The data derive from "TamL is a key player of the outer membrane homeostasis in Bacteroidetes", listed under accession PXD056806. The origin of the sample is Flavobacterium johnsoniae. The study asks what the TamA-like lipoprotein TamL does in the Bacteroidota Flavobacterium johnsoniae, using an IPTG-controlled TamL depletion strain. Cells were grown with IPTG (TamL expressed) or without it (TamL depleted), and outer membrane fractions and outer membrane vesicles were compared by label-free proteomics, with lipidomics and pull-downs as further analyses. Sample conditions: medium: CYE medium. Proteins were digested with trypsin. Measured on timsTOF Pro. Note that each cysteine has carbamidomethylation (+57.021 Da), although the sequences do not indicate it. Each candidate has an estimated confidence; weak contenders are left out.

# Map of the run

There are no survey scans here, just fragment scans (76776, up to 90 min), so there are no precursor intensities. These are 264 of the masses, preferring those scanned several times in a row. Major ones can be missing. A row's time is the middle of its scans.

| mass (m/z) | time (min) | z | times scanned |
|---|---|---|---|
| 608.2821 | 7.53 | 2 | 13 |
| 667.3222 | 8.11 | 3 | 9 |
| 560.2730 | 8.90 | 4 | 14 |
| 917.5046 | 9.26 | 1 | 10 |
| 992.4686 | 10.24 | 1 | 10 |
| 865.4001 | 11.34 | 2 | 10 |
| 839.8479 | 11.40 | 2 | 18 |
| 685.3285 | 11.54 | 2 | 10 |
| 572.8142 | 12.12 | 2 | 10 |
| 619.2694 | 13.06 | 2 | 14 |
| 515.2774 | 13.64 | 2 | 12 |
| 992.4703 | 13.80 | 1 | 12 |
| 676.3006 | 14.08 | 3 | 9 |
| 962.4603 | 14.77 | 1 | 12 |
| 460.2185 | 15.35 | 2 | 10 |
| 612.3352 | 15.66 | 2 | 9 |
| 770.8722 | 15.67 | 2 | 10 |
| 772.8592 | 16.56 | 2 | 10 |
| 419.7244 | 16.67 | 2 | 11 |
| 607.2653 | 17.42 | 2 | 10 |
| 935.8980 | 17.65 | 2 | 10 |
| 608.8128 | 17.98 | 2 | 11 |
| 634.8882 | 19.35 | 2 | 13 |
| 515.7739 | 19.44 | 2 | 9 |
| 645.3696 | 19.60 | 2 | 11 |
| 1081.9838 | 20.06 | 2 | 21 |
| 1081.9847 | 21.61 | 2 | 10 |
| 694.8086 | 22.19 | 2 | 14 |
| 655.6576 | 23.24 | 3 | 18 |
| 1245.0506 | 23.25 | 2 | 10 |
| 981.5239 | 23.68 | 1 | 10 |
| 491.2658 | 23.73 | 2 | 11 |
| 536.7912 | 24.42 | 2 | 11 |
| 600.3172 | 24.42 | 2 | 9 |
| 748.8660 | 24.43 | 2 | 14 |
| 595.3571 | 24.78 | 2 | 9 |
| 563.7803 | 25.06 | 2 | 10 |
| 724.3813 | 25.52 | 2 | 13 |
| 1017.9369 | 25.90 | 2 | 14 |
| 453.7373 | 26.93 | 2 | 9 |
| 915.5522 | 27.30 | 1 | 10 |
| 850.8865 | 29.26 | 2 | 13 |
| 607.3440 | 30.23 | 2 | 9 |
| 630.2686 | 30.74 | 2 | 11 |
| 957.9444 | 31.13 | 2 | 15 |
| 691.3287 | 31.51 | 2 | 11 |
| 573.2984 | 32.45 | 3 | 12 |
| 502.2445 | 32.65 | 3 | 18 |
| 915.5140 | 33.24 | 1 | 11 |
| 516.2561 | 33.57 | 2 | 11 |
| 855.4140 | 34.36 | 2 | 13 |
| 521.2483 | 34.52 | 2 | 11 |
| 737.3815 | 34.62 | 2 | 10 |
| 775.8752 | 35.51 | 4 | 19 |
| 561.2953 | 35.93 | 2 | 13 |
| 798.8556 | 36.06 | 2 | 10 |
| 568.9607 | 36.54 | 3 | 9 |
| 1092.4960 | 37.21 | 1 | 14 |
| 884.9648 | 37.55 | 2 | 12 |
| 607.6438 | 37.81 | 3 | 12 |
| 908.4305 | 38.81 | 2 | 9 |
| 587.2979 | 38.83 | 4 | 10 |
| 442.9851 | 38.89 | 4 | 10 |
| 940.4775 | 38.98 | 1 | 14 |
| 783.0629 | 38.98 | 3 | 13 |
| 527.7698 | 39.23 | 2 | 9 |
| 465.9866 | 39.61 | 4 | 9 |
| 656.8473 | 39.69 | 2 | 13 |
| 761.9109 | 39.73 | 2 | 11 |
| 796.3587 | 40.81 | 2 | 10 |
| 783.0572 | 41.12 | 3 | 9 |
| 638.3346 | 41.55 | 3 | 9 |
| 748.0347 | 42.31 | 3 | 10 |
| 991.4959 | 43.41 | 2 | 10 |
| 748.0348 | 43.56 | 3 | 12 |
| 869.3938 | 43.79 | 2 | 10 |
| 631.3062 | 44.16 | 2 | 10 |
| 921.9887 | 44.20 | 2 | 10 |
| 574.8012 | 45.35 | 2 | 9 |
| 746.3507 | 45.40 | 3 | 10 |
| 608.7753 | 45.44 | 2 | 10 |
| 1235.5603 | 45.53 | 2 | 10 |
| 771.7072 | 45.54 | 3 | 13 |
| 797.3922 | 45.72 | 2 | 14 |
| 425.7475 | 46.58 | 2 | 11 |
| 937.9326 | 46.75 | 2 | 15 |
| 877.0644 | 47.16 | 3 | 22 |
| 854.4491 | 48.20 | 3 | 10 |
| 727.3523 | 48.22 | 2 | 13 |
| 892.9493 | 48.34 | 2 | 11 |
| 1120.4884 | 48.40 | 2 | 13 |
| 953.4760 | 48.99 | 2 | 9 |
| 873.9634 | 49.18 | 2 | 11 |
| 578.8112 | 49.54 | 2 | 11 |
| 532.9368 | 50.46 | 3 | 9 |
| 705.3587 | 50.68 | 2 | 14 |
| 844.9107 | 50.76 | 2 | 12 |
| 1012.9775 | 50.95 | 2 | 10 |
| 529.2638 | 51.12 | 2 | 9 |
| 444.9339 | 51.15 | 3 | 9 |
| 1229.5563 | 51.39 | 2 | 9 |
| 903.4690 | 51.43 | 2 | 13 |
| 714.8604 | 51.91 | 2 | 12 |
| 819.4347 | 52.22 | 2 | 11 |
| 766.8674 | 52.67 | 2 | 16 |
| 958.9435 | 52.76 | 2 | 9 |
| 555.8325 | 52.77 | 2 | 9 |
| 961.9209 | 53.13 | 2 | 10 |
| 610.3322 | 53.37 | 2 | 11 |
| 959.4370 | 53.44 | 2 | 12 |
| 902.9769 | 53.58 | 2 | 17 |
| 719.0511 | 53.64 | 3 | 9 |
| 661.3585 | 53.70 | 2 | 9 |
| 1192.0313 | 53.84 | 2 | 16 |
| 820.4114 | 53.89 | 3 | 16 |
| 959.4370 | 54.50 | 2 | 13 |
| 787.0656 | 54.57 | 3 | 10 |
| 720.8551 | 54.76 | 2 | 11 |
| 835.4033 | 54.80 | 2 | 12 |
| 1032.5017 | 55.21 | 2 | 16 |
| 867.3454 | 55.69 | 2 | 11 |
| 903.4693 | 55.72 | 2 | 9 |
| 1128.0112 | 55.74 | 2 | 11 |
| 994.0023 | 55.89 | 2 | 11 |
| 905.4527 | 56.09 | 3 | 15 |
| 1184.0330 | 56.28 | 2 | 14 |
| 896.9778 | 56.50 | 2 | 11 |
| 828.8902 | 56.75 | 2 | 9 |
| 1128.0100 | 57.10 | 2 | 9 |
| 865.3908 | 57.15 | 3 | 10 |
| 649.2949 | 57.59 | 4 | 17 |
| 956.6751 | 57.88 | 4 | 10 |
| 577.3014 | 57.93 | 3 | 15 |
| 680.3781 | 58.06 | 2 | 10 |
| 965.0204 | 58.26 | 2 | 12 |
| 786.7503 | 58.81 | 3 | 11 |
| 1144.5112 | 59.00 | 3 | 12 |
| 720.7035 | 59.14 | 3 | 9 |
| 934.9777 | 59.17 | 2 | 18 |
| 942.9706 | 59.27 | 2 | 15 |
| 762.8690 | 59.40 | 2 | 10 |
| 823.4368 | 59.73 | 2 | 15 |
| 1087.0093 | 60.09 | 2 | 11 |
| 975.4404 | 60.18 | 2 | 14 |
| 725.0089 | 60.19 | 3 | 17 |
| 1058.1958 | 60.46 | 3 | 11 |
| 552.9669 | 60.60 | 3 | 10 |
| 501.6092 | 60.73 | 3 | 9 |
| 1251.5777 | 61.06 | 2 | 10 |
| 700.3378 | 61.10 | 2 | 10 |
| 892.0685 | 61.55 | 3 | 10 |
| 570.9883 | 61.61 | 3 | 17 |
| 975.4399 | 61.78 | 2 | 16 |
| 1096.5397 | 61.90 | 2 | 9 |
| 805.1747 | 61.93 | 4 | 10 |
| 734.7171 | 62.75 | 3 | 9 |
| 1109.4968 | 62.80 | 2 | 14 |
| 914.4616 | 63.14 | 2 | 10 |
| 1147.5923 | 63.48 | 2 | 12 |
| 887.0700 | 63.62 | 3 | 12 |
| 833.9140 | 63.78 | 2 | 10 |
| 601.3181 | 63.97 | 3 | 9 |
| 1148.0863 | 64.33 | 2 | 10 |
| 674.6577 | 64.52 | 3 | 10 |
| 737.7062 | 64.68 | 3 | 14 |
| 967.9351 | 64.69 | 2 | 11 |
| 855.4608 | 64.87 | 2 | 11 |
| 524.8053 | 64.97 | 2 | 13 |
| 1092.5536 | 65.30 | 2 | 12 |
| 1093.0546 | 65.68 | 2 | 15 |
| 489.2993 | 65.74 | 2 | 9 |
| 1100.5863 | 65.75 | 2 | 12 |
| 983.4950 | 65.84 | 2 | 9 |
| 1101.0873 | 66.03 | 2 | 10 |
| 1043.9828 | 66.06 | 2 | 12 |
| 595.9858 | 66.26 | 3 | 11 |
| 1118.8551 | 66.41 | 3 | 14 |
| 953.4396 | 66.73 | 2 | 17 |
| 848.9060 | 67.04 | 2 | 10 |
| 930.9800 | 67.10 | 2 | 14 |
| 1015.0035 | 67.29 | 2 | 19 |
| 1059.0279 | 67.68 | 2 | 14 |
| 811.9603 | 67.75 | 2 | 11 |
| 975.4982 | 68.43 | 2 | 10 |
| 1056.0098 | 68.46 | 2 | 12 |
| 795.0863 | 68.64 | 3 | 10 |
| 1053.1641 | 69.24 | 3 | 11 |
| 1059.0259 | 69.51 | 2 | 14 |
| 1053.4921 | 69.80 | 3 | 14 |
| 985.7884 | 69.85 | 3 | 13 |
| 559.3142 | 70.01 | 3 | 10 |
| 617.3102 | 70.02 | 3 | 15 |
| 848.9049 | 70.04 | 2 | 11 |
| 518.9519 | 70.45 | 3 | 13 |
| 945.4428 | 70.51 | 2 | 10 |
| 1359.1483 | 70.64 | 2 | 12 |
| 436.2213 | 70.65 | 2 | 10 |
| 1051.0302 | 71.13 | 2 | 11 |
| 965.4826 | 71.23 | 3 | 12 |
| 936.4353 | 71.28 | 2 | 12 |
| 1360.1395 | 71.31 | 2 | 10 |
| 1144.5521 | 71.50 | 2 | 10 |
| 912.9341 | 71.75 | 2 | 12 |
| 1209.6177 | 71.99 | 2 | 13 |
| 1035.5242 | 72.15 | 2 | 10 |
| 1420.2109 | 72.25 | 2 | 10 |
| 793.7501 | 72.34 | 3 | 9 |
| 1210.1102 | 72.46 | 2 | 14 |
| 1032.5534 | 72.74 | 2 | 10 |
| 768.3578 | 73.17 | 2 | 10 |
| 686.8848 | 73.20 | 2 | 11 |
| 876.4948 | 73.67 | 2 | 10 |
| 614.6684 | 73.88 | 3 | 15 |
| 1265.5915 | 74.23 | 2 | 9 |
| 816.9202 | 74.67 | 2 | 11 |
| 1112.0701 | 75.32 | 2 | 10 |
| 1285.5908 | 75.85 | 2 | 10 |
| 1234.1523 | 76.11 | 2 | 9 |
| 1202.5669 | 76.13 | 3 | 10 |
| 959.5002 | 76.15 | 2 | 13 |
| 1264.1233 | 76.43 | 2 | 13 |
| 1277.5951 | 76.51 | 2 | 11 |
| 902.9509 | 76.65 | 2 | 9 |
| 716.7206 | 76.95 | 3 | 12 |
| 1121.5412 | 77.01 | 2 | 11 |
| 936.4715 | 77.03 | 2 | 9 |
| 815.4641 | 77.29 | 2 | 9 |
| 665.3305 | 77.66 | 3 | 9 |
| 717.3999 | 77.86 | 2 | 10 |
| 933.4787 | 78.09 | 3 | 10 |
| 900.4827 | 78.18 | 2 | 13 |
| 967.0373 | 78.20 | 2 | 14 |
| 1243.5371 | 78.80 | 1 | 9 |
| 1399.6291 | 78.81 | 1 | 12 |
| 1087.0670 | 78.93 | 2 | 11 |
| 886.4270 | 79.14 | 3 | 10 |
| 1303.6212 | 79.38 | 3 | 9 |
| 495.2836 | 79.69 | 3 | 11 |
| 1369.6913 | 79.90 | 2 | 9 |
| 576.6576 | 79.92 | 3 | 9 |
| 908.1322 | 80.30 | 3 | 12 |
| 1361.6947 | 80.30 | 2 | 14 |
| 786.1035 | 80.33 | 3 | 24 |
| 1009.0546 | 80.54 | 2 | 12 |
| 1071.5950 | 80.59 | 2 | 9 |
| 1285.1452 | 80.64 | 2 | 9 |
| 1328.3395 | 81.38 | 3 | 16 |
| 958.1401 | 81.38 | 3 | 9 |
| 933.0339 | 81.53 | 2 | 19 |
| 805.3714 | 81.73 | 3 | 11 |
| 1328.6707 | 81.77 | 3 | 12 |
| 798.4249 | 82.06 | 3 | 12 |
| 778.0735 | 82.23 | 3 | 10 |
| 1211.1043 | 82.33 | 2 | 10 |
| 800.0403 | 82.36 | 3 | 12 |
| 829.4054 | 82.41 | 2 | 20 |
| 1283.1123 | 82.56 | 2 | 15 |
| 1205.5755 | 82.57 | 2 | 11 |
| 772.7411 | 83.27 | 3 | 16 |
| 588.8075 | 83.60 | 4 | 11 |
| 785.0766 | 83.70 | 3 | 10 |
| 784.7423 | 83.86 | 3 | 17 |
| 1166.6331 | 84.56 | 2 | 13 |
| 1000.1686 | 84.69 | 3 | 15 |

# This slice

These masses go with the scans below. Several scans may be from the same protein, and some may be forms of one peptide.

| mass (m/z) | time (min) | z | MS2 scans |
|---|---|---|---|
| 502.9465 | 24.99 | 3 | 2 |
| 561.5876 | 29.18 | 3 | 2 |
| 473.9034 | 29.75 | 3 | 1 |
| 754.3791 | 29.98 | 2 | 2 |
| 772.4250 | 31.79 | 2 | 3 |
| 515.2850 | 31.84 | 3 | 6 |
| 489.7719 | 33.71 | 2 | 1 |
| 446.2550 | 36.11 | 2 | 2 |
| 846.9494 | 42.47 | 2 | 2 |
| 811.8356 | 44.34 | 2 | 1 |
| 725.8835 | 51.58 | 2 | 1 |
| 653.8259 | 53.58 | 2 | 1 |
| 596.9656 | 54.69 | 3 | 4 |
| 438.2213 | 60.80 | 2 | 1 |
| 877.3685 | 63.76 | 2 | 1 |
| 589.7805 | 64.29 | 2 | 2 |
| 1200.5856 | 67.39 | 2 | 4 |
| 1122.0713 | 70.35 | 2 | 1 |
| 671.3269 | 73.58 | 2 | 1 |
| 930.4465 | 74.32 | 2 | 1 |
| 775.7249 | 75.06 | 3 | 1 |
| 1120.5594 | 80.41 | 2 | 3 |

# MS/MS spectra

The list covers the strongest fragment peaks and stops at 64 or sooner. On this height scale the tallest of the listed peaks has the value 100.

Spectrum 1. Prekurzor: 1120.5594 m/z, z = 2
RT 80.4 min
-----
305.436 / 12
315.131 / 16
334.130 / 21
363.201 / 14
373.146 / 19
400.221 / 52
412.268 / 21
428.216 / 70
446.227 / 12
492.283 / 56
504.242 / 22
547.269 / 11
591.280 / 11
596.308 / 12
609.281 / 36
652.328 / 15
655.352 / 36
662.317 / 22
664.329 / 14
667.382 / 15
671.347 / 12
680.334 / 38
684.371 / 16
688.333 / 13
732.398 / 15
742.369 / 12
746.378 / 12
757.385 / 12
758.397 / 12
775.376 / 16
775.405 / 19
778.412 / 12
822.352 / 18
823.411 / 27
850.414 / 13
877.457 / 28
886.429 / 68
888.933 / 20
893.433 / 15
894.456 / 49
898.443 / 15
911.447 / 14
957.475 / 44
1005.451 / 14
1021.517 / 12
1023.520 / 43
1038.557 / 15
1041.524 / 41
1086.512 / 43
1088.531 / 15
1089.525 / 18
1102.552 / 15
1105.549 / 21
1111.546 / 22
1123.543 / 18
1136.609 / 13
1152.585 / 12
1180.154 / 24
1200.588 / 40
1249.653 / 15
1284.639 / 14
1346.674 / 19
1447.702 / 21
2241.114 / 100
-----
Ions assigned: 315.13 b4-H2O, 428.22 b5-H2O, 446.23 b5, 492.28 y4, 591.28 b6-H2O, 609.28 b6, 652.33 a7, 655.35 y5, 662.32 b7-H2O, 680.33 b7, 742.37 y6, 775.41 b8-H2O, 886.43 y8, 888.93 y16-H2O++, 894.46 b9, 957.48 y9, 1023.52 b10-H2O, 1041.52 b10, 1086.51 y10, 1111.55 p-H2O++, 1136.61 b11-H2O, 1346.67 y12, 1447.70 y13
Interpretation: SSASIYALTFLEAGSSYPTFK - near certain
Source protein: Surface antigen (D15) (Fjoh_1690, A5FJ90)

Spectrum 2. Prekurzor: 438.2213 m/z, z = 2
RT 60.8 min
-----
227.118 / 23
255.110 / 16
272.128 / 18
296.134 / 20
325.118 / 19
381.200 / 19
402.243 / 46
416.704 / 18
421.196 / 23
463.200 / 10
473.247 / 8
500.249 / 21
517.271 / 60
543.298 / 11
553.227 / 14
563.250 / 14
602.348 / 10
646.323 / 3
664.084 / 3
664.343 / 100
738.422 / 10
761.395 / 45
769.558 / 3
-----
Ions assigned: 381.20 y6++, 402.24 y3, 500.25 y4-NH3, 517.27 y4, 646.32 y5-H2O, 664.34 y5, 761.40 y6
Interpretation: NPFDLNR - near certain
Source protein: Surface antigen (D15) (Fjoh_1690, A5FJ90)

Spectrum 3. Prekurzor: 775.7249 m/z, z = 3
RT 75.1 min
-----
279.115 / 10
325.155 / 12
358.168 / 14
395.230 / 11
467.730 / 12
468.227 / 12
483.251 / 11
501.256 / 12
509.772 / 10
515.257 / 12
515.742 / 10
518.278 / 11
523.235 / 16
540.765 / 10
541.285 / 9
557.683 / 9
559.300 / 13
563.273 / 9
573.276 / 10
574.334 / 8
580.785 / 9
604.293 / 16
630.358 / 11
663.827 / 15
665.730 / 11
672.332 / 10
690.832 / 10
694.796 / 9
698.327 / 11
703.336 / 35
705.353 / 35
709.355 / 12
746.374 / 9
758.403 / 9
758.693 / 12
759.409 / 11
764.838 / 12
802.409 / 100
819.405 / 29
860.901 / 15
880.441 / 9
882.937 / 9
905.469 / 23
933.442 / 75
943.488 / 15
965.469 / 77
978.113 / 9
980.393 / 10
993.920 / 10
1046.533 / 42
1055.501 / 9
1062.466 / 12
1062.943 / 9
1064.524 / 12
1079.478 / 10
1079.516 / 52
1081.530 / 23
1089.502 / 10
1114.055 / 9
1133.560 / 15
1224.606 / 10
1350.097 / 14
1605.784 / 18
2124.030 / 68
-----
Ions assigned: 395.23 b4, 630.36 y5, 758.40 b7, 802.41 y7, 905.47 b8, 965.47 y8, 1062.47 y9-NH3, 1079.52 y9, 1133.56 b10
Interpretation: VTPPYSLFNNINYGDLQNQK - very likely
Source protein: Surface antigen (D15) (Fjoh_1690, A5FJ90)

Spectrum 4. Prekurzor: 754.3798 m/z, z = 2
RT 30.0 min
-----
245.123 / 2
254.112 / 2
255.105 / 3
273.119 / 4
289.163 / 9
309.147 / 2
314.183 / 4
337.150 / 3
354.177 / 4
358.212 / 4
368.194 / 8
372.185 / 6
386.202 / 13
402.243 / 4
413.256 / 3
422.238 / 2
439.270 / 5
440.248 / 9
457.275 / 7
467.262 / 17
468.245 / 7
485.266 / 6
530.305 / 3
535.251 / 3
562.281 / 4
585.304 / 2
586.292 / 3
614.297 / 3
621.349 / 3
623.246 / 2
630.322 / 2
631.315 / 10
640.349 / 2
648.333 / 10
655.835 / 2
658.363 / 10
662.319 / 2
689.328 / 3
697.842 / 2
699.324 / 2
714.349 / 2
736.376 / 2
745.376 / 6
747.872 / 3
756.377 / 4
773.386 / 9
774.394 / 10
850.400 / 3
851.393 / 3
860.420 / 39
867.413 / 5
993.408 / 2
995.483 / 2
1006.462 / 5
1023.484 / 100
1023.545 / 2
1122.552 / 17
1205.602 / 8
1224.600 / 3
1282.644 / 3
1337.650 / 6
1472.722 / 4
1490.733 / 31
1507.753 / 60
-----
Ions assigned: 273.12 GNT internal, 289.16 y2, 368.19 b4-H2O, 372.19 GNTV internal, 386.20 b4, 402.24 y3, 457.28 a5, 467.26 b5-H2O, 468.25 b5-NH3, 485.27 b5, 530.31 y4, 630.32 b6-H2O, 631.32 b6-NH3, 648.33 b6, 658.36 y5, 689.33 y12-NH3++, 697.84 y12++, 745.38 p-H2O++, 756.38 y6-NH3, 773.39 y6, 850.40 b8, 860.42 y7, 1006.46 y8-NH3, 1023.48 y8, 1122.55 y9, 1205.60 y10-H2O, 1337.65 y11, 1507.75 p
Interpretation: LGNTVYSDQQLNR - near certain
Source protein: Surface antigen (D15) (Fjoh_1690, A5FJ90)

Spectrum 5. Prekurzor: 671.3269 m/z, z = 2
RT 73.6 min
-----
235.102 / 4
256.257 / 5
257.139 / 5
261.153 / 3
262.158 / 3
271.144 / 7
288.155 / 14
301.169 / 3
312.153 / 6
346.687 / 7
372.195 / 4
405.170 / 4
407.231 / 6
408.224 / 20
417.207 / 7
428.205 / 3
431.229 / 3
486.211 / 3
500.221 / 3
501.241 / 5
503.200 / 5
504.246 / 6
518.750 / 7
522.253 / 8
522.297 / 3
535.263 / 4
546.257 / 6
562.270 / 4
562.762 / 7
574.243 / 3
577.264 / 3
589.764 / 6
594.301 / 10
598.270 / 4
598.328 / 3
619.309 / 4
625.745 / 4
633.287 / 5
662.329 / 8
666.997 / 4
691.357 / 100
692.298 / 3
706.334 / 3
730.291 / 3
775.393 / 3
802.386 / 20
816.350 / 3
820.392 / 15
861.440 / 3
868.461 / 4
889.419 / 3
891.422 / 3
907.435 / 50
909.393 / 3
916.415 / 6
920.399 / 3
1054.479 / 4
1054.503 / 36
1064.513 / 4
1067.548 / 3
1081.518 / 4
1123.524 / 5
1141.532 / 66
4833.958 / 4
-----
Ions assigned: 261.15 y3, 288.16 b3, 408.22 y4, 417.21 b4-H2O, 504.25 b5-H2O, 518.75 y9-H2O++, 522.25 b5, 562.27 y10-H2O++, 562.76 y10-NH3++, 594.30 y5, 619.31 y11-NH3++, 633.29 b6-H2O, 662.33 p-H2O++, 691.36 y6, 802.39 y7-H2O, 820.39 y7, 889.42 y8-H2O, 907.44 y8, 916.42 b8-H2O, 1054.50 y9, 1081.52 b9, 1123.52 y10-H2O, 1141.53 y10
Interpretation: SLSFSEPWFGGK - near certain
Source protein: Surface antigen (D15) (Fjoh_1690, A5FJ90)

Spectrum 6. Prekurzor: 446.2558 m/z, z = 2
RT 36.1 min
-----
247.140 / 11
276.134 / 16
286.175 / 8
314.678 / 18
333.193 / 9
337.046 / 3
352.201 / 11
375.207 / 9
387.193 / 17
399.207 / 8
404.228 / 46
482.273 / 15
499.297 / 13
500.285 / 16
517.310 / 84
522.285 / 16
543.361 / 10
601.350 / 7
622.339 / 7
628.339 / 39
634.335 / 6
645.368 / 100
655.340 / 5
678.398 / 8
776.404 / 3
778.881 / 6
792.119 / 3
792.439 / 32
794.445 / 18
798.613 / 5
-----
Ions assigned: 247.14 b2, 276.13 FQ internal, 314.68 y6-NH3++, 333.19 y3, 375.21 b3, 387.19 y4-NH3, 404.23 y4, 499.30 y5-H2O, 500.29 y5-NH3, 517.31 y5, 628.34 y6-NH3, 645.37 y6, 792.44 y7
Interpretation: VFQLAGTR - near certain
Source protein: Outer membrane efflux protein (Fjoh_4485, A5FBD6)

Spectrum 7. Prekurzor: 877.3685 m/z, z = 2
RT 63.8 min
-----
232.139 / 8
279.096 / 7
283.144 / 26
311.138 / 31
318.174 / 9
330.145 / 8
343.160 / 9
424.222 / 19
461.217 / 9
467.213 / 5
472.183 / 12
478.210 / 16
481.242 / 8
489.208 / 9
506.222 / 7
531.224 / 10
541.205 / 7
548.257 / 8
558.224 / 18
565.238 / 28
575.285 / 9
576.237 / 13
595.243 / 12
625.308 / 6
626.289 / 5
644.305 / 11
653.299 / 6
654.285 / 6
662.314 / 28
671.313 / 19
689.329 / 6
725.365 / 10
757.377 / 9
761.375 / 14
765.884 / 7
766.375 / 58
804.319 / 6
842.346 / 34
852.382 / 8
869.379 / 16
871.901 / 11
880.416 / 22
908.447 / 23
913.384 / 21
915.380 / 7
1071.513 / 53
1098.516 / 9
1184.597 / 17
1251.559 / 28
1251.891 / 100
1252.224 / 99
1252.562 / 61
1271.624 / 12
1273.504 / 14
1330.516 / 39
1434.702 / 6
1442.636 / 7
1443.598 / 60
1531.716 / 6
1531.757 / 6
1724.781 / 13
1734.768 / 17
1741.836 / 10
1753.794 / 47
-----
Ions assigned: 232.14 y2, 283.14 a2, 311.14 b2, 330.15 y3-NH3, 343.16 LGGD internal, 424.22 b3, 478.21 y4, 481.24 b4, 565.24 y5, 653.30 b6, 842.35 y7, 913.38 y8, 1273.50 y12, 1330.52 y13, 1443.60 y14
Interpretation: FYLGGDGMANYSMDGR - near certain
Source protein: Surface antigen (D15) (Fjoh_1690, A5FJ90)

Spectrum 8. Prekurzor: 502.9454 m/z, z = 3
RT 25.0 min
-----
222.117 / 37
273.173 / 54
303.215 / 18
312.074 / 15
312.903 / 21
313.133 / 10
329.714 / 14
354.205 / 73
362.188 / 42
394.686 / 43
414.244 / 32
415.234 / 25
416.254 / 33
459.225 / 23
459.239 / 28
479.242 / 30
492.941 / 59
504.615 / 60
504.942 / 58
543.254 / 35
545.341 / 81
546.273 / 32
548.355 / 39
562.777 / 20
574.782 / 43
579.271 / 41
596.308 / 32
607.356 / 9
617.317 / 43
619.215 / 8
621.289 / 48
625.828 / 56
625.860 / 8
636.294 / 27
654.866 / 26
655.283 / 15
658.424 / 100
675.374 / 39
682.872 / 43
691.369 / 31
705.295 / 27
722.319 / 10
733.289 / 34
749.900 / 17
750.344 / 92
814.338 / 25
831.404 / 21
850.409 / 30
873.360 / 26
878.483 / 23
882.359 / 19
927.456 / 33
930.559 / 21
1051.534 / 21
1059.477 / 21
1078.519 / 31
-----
Ions assigned: 273.17 y4++, 303.22 y2, 329.71 y5++, 414.24 y3-H2O, 415.23 y3-NH3, 545.34 y4, 579.27 b5, 658.42 y5, 750.34 b7, 831.40 b8-H2O
Interpretation: KGETYNGVLLEKR - very likely
Source protein: Surface antigen (D15) (Fjoh_1690, A5FJ90)

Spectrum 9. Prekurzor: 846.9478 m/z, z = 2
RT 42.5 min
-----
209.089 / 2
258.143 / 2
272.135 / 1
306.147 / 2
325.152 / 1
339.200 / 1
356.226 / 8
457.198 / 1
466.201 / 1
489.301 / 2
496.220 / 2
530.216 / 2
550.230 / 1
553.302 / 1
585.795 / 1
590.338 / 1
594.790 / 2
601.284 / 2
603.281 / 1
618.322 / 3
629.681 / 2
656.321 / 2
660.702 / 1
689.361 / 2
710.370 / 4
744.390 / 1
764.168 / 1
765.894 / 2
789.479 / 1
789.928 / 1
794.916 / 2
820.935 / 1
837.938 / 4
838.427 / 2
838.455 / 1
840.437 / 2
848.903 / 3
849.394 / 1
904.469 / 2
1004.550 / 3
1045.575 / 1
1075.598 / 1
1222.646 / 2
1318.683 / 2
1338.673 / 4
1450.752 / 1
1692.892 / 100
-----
Ions assigned: 258.14 y2-NH3, 339.20 b3-NH3, 356.23 b3, 489.30 y4, 618.32 b5, 689.36 b6, 789.93 y14++, 837.94 p-H2O++, 838.43 p-NH3++, 904.47 b8, 1004.55 y9, 1222.65 y11, 1450.75 y13, 1692.89 p
Interpretation: NKIDFASQNSVLTQK - near certain
Source protein: Outer membrane efflux protein (Fjoh_4485, A5FBD6)

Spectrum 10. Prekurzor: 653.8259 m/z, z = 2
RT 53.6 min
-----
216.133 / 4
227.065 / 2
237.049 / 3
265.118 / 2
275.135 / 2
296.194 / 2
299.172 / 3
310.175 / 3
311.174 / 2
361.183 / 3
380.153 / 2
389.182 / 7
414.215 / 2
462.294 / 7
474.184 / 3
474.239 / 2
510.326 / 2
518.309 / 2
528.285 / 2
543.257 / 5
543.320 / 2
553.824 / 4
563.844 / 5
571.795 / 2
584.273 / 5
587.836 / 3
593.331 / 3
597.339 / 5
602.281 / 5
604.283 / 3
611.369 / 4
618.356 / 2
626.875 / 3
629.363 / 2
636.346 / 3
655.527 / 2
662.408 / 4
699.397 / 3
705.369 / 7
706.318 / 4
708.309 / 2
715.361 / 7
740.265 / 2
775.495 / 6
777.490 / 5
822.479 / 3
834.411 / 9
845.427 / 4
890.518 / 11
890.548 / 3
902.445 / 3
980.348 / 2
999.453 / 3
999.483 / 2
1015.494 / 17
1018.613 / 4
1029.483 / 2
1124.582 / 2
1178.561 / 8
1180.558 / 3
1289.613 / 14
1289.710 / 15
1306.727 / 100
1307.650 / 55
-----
Ions assigned: 275.14 b2-NH3, 310.18 y2, 389.18 b3-NH3, 584.27 y4-H2O, 602.28 y4, 705.37 b5, 715.36 y5, 834.41 b6, 1015.49 y7
Interpretation: KYNWLEYYK - near certain
Source protein: Surface antigen (D15) (Fjoh_1690, A5FJ90)

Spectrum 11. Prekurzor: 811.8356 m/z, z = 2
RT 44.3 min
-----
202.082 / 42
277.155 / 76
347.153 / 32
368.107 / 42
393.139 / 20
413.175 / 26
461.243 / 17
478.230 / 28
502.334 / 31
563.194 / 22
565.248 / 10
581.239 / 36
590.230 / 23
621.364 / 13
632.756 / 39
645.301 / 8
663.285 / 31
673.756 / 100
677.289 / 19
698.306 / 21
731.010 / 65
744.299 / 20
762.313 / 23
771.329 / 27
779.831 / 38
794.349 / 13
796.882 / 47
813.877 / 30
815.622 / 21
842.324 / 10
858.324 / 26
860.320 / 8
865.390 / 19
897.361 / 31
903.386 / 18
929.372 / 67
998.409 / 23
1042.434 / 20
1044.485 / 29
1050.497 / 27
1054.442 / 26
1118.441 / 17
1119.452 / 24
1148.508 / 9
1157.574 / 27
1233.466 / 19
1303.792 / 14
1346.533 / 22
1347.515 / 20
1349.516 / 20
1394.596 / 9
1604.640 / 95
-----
Ions assigned: 277.16 b2, 581.24 y5, 673.76 y13++, 744.30 y6, 779.83 p-CH4SO++, 858.32 y7, 929.37 y8, 1042.43 b10, 1346.53 y13
Interpretation: YLGGDGMANYSM[Oxidation]DGR - toss-up
Source protein: Surface antigen (D15) (Fjoh_1690, A5FJ90), if the peptide is right

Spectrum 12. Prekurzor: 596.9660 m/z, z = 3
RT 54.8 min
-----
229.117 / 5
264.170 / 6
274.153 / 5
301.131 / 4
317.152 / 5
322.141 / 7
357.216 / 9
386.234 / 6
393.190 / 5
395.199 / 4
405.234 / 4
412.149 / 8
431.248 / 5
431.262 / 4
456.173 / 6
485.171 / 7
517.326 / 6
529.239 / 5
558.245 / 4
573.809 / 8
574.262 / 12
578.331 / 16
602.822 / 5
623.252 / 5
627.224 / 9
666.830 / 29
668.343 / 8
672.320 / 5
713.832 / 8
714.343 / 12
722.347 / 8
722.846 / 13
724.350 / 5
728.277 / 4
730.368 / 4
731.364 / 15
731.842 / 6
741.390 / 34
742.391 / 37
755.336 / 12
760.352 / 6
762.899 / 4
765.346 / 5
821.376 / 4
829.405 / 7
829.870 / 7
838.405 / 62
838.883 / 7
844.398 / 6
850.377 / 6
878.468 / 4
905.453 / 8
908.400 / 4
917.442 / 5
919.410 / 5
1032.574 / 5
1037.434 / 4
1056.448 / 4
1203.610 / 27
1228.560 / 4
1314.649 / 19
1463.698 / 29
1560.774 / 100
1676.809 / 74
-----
Ions assigned: 229.12 b2, 357.22 y3-NH3, 431.26 y4, 573.81 y9++, 578.33 y5, 666.83 y11++, 722.35 y12-H2O++, 722.85 y12-NH3++, 731.36 y12++, 741.39 y6, 765.35 b13++, 829.41 y14-H2O++, 838.41 y14++, 1203.61 y10, 1314.65 y11-H2O, 1560.77 y13
Interpretation: IDVEEGNKYYFGNIK - near certain
Source protein: Surface antigen (D15) (Fjoh_1690, A5FJ90)

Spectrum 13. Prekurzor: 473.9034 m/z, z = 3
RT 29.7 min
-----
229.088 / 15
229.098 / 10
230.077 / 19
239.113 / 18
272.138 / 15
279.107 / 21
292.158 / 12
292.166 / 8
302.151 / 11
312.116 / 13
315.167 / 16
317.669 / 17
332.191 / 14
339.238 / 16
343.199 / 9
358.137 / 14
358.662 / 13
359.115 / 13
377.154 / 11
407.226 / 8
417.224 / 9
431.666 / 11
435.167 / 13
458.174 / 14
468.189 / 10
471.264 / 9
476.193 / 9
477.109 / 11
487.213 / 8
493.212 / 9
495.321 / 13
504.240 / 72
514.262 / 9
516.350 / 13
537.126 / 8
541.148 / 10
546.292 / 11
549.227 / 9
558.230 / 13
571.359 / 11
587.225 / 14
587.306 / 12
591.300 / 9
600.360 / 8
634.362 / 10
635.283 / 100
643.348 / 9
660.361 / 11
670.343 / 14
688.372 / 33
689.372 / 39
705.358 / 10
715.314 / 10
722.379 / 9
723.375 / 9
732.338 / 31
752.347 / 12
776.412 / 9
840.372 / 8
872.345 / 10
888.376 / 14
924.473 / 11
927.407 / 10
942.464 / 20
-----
Ions assigned: 230.08 GDG internal, 315.17 y3-NH3, 332.19 y3, 339.24 KPL internal, 358.14 GDGQ internal, 458.17 PMGDG internal, 487.21 y5-NH3, 504.24 y5, 635.28 y6, 670.34 b6-H2O, 688.37 b6, 715.31 y7-NH3, 732.34 y7, 924.47 y9-H2O, 942.46 y9
Interpretation: DAYKPLPMGDGQK - very likely
Source protein: Surface antigen (D15) (Fjoh_1690, A5FJ90)

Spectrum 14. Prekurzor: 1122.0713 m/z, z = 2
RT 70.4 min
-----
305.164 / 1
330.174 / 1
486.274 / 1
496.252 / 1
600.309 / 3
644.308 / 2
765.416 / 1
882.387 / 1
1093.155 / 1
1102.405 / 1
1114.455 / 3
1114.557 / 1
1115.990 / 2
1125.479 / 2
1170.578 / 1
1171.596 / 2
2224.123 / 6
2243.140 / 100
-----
Ions assigned: 330.17 b3, 486.27 b5, 600.31 b6, 2243.14 p
Interpretation: SNKGVNPIFPTYGSEFSISAK - toss-up
Source protein: Surface antigen (D15) (Fjoh_1690, A5FJ90), if the peptide is right

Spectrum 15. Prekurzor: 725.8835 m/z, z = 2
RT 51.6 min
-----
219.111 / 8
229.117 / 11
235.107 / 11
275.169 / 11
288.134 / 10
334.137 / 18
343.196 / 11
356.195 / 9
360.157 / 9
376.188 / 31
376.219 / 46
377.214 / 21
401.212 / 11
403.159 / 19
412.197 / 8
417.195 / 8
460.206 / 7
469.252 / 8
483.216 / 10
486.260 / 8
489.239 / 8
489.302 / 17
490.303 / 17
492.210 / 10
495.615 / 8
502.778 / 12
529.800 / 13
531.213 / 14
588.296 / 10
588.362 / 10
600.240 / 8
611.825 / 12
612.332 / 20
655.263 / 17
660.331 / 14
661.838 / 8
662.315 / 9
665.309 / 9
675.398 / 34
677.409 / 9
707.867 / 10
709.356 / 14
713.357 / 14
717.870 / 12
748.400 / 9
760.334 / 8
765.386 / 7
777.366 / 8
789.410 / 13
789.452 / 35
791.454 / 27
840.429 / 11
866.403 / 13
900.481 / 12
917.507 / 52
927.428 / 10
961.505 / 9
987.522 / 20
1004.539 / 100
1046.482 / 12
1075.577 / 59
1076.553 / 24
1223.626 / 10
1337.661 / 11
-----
Compared with scan 9, the neutral mass is about 242.13 Da lighter. The peaks in common include that scan's y4 and y9. Shifted by that mass: that scan's b5 to 376.19 (b3 here).
Ions assigned: 219.11 FA internal, 229.12 b2, 275.17 y2, 334.14 DFA internal, 343.20 LTQ internal, 376.19 b3, 376.22 y3, 489.30 y4, 502.78 y9++, 588.36 y5, 611.83 y11++, 660.33 y12-H2O++, 662.32 b6, 675.40 y6, 789.45 y7, 900.48 y8-NH3, 917.51 y8, 987.52 y9-NH3, 1004.54 y9, 1075.58 y10, 1337.66 y12
Interpretation: IDFASQNSVLTQK - near certain
Source protein: Outer membrane efflux protein (Fjoh_4485, A5FBD6)

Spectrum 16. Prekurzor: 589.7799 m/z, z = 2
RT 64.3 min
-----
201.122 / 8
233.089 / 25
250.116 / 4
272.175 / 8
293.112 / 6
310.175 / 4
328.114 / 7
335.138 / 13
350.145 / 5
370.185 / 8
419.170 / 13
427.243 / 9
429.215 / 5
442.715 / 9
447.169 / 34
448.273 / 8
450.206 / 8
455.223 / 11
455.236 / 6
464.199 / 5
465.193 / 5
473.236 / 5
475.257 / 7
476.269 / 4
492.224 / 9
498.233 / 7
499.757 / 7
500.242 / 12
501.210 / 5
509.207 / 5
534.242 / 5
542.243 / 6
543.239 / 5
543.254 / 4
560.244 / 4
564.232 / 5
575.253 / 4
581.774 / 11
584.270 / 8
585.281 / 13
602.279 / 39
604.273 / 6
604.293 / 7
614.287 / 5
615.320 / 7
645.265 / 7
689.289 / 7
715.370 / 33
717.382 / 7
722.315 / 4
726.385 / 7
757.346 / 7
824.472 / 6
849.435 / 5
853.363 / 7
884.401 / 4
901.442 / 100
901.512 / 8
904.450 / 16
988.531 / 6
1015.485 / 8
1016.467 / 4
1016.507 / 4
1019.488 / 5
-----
Compared with scan 10, this peptide measures about 128.09 Da lighter. The peaks in common include scan 10's y2, y4, y5 and y7.
Ions assigned: 250.12 a2, 293.11 EY internal, 310.18 y2, 429.22 WLE internal, 442.72 y6-NH3++, 447.17 b3-NH3, 473.24 y3, 543.25 NWLE internal, 560.24 b4-NH3, 584.27 y4-H2O, 602.28 y4, 689.29 b5-NH3, 715.37 y5, 901.44 y6, 1015.49 y7
Interpretation: YNWLEYYK - near certain
Source protein: Surface antigen (D15) (Fjoh_1690, A5FJ90)

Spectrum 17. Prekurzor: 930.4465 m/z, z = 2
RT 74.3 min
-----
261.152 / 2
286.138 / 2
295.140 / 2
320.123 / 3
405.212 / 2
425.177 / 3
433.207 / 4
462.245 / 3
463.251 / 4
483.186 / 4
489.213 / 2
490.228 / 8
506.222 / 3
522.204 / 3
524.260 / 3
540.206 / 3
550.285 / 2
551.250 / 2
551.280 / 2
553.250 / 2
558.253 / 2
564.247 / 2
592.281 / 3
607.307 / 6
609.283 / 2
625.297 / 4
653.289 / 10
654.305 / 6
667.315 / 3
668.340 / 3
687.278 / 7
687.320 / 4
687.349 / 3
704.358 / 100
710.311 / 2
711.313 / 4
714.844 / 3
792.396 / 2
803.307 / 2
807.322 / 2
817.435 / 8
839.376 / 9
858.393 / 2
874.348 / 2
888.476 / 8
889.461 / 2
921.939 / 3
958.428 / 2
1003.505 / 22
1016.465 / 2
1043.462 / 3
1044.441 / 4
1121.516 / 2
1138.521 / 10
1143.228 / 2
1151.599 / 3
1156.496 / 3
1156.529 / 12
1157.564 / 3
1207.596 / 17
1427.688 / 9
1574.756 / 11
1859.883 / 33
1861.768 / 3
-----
Ions assigned: 261.15 y2, 286.14 b3, 320.12 DFG internal, 405.21 a4, 433.21 b4, 463.25 y4, 483.19 DFGY internal, 490.23 b5, 550.29 y5, 558.25 PGSTTN internal, 607.31 y6, 625.30 a6, 653.29 b6, 687.32 y7-NH3, 704.36 y7, 710.31 b7, 817.44 y8, 839.38 b8-H2O, 888.48 y9, 921.94 p-NH3++, 1003.51 y10, 1043.46 b10, 1138.52 b11-H2O, 1156.53 b11, 1207.60 y12, 1427.69 y14, 1574.76 y15, 1859.88 p
Interpretation: GIDFGYGFDALPGSTTNK - near certain
Source protein: Surface antigen (D15) (Fjoh_1690, A5FJ90)

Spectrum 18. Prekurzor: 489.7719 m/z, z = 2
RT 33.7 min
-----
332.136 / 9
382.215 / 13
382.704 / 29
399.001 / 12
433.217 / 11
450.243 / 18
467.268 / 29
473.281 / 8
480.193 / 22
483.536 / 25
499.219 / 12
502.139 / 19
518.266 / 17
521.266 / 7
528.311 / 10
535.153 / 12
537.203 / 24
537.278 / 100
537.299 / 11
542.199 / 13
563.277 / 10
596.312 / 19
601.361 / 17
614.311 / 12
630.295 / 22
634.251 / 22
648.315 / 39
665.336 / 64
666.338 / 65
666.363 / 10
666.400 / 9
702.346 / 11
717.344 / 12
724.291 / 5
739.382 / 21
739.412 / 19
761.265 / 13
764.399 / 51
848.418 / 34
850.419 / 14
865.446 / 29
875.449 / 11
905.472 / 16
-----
Ions assigned: 382.70 y6++, 433.22 y3-NH3, 450.24 y3, 537.28 y4, 665.34 y5, 764.40 y6, 848.42 y7-NH3, 865.45 y7
Interpretation: LTVQSFQR - near certain
Source protein: histidine kinase (SAMN05444388_108115, A0A1M5RET5)

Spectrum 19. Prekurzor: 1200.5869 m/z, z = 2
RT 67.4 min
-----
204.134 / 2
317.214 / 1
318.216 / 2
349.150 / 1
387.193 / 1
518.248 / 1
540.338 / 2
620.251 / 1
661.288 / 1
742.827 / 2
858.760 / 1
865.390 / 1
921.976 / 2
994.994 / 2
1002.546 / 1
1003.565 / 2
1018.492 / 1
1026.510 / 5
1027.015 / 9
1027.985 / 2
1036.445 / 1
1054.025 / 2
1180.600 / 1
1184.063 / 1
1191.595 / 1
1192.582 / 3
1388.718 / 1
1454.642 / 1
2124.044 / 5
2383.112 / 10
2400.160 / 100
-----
Ions assigned: 204.13 y2, 317.21 y3, 349.15 b3, 661.29 b6, 865.39 b8, 1002.55 y9, 1026.51 y19++, 1027.02 y19++ iso1, 1191.60 p-H2O++, 1388.72 y13, 2400.16 p
Interpretation: NYAPNTGFFNSANTQTNLQLGK - very likely
Source protein: Outer membrane efflux protein (Fjoh_4485, A5FBD6)

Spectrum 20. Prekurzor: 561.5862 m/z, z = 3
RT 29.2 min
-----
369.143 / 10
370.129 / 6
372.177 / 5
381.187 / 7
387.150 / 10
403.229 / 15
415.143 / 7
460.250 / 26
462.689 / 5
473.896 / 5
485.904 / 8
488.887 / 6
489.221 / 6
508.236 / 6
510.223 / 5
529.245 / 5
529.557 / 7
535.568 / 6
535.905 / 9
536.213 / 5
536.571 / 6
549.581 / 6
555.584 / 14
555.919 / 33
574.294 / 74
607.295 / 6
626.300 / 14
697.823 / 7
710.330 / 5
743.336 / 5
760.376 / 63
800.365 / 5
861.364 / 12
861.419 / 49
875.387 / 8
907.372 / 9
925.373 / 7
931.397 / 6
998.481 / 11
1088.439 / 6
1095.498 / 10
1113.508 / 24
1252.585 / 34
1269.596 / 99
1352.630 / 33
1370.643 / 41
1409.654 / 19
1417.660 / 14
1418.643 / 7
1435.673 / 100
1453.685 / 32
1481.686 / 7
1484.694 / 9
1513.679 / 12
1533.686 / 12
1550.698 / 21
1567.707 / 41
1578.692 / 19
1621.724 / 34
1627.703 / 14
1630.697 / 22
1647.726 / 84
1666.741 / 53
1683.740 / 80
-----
Ions assigned: no assignments
Interpretation: unassigned

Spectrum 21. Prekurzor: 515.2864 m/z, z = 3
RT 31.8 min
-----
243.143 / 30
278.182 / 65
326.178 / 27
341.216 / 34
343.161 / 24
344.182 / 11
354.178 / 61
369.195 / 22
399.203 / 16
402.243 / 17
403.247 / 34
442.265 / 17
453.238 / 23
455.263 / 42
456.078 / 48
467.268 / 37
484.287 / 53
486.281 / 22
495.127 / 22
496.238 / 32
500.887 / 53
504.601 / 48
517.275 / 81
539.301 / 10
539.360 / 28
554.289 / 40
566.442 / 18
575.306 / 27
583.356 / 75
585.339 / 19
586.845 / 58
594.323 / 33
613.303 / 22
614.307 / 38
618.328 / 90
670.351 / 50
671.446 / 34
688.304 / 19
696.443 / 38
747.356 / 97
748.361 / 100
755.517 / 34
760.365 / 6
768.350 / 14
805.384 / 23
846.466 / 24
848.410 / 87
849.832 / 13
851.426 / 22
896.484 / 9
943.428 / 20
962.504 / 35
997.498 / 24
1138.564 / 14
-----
Ions assigned: 341.22 QVI internal, 343.16 DLN internal, 344.18 ITE internal, 402.24 y3, 442.27 QVIT internal, 455.26 b8-NH3++, 467.27 b4-NH3, 484.29 b4, 517.28 y4, 583.36 b5, 618.33 y5, 696.44 b6, 747.36 y6, 848.41 y7
Interpretation: LKNQVITETDLNR - near certain
Source protein: Outer membrane efflux protein (Fjoh_4485, A5FBD6)

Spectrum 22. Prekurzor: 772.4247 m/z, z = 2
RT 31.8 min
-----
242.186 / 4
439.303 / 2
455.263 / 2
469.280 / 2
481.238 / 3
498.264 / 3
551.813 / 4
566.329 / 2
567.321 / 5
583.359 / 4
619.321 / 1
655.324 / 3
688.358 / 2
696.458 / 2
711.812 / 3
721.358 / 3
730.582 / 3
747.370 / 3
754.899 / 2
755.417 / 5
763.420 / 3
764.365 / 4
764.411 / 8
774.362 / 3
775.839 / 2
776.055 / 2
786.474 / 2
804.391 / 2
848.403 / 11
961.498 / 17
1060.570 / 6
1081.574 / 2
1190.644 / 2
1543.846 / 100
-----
The same neutral mass as scan 21, at another charge and at about the same time. Recurring here: that scan's b5, y6 and y7.
Ions assigned: 242.19 b2, 455.26 b8-NH3++, 566.33 b5-NH3, 583.36 b5, 747.37 y6, 763.42 p-H2O++, 848.40 y7, 961.50 y8, 1060.57 y9, 1543.85 p
Interpretation: LKNQVITETDLNR - very likely
Source protein: Outer membrane efflux protein (Fjoh_4485, A5FBD6)

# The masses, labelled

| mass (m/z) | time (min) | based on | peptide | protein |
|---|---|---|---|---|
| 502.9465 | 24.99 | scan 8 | KGETYNGVLLEKR | Surface antigen (D15) (A5FJ90) |
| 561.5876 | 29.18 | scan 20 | unlabelled | - |
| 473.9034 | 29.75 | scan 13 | DAYKPLPMGDGQK | Surface antigen (D15) (A5FJ90) |
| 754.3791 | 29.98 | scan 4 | LGNTVYSDQQLNR | Surface antigen (D15) (A5FJ90) |
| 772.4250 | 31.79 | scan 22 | LKNQVITETDLNR | Outer membrane efflux protein (A5FBD6) |
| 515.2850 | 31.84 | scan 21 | LKNQVITETDLNR | Outer membrane efflux protein (A5FBD6) |
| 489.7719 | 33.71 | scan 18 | LTVQSFQR | histidine kinase (A0A1M5RET5) |
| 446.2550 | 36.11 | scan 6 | VFQLAGTR | Outer membrane efflux protein (A5FBD6) |
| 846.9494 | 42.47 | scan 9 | NKIDFASQNSVLTQK | Outer membrane efflux protein (A5FBD6) |
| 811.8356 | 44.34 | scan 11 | YLGGDGMANYSM[Oxidation]DGR (uncertain) | Surface antigen (D15) (A5FJ90), if the peptide is right |
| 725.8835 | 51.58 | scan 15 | IDFASQNSVLTQK | Outer membrane efflux protein (A5FBD6) |
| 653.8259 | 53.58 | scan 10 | KYNWLEYYK | Surface antigen (D15) (A5FJ90) |
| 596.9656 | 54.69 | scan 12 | IDVEEGNKYYFGNIK | Surface antigen (D15) (A5FJ90) |
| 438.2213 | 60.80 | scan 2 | NPFDLNR | Surface antigen (D15) (A5FJ90) |
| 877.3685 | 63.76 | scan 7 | FYLGGDGMANYSMDGR | Surface antigen (D15) (A5FJ90) |
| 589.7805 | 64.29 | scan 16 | YNWLEYYK | Surface antigen (D15) (A5FJ90) |
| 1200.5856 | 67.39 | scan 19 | NYAPNTGFFNSANTQTNLQLGK | Outer membrane efflux protein (A5FBD6) |
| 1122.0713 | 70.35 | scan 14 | SNKGVNPIFPTYGSEFSISAK (uncertain) | Surface antigen (D15) (A5FJ90), if the peptide is right |
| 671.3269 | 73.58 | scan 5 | SLSFSEPWFGGK | Surface antigen (D15) (A5FJ90) |
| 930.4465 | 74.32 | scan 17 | GIDFGYGFDALPGSTTNK | Surface antigen (D15) (A5FJ90) |
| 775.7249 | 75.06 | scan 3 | VTPPYSLFNNINYGDLQNQK | Surface antigen (D15) (A5FJ90) |
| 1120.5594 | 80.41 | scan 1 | SSASIYALTFLEAGSSYPTFK | Surface antigen (D15) (A5FJ90) |

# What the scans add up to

- Scans 1, 2, 3, 4, 5, 7, 8, 10, 12, 13, 16 and 17: 12 peptides of Surface antigen (D15) (Fjoh_1690, A5FJ90). These scans cover residues 276-290, 292-304, 310-322, 484-496, 511-522, 633-652, 710-718, 759-774, 823-843, 846-852 and 869-886 of its 900 residues. Scans 11 and 14 may belong here too.
- Scans 6, 9, 15, 19, 21 and 22: 5 peptides of Outer membrane efflux protein (Fjoh_4485, A5FBD6). These scans cover residues 78-107, 109-123 and 171-183 of its 417 residues.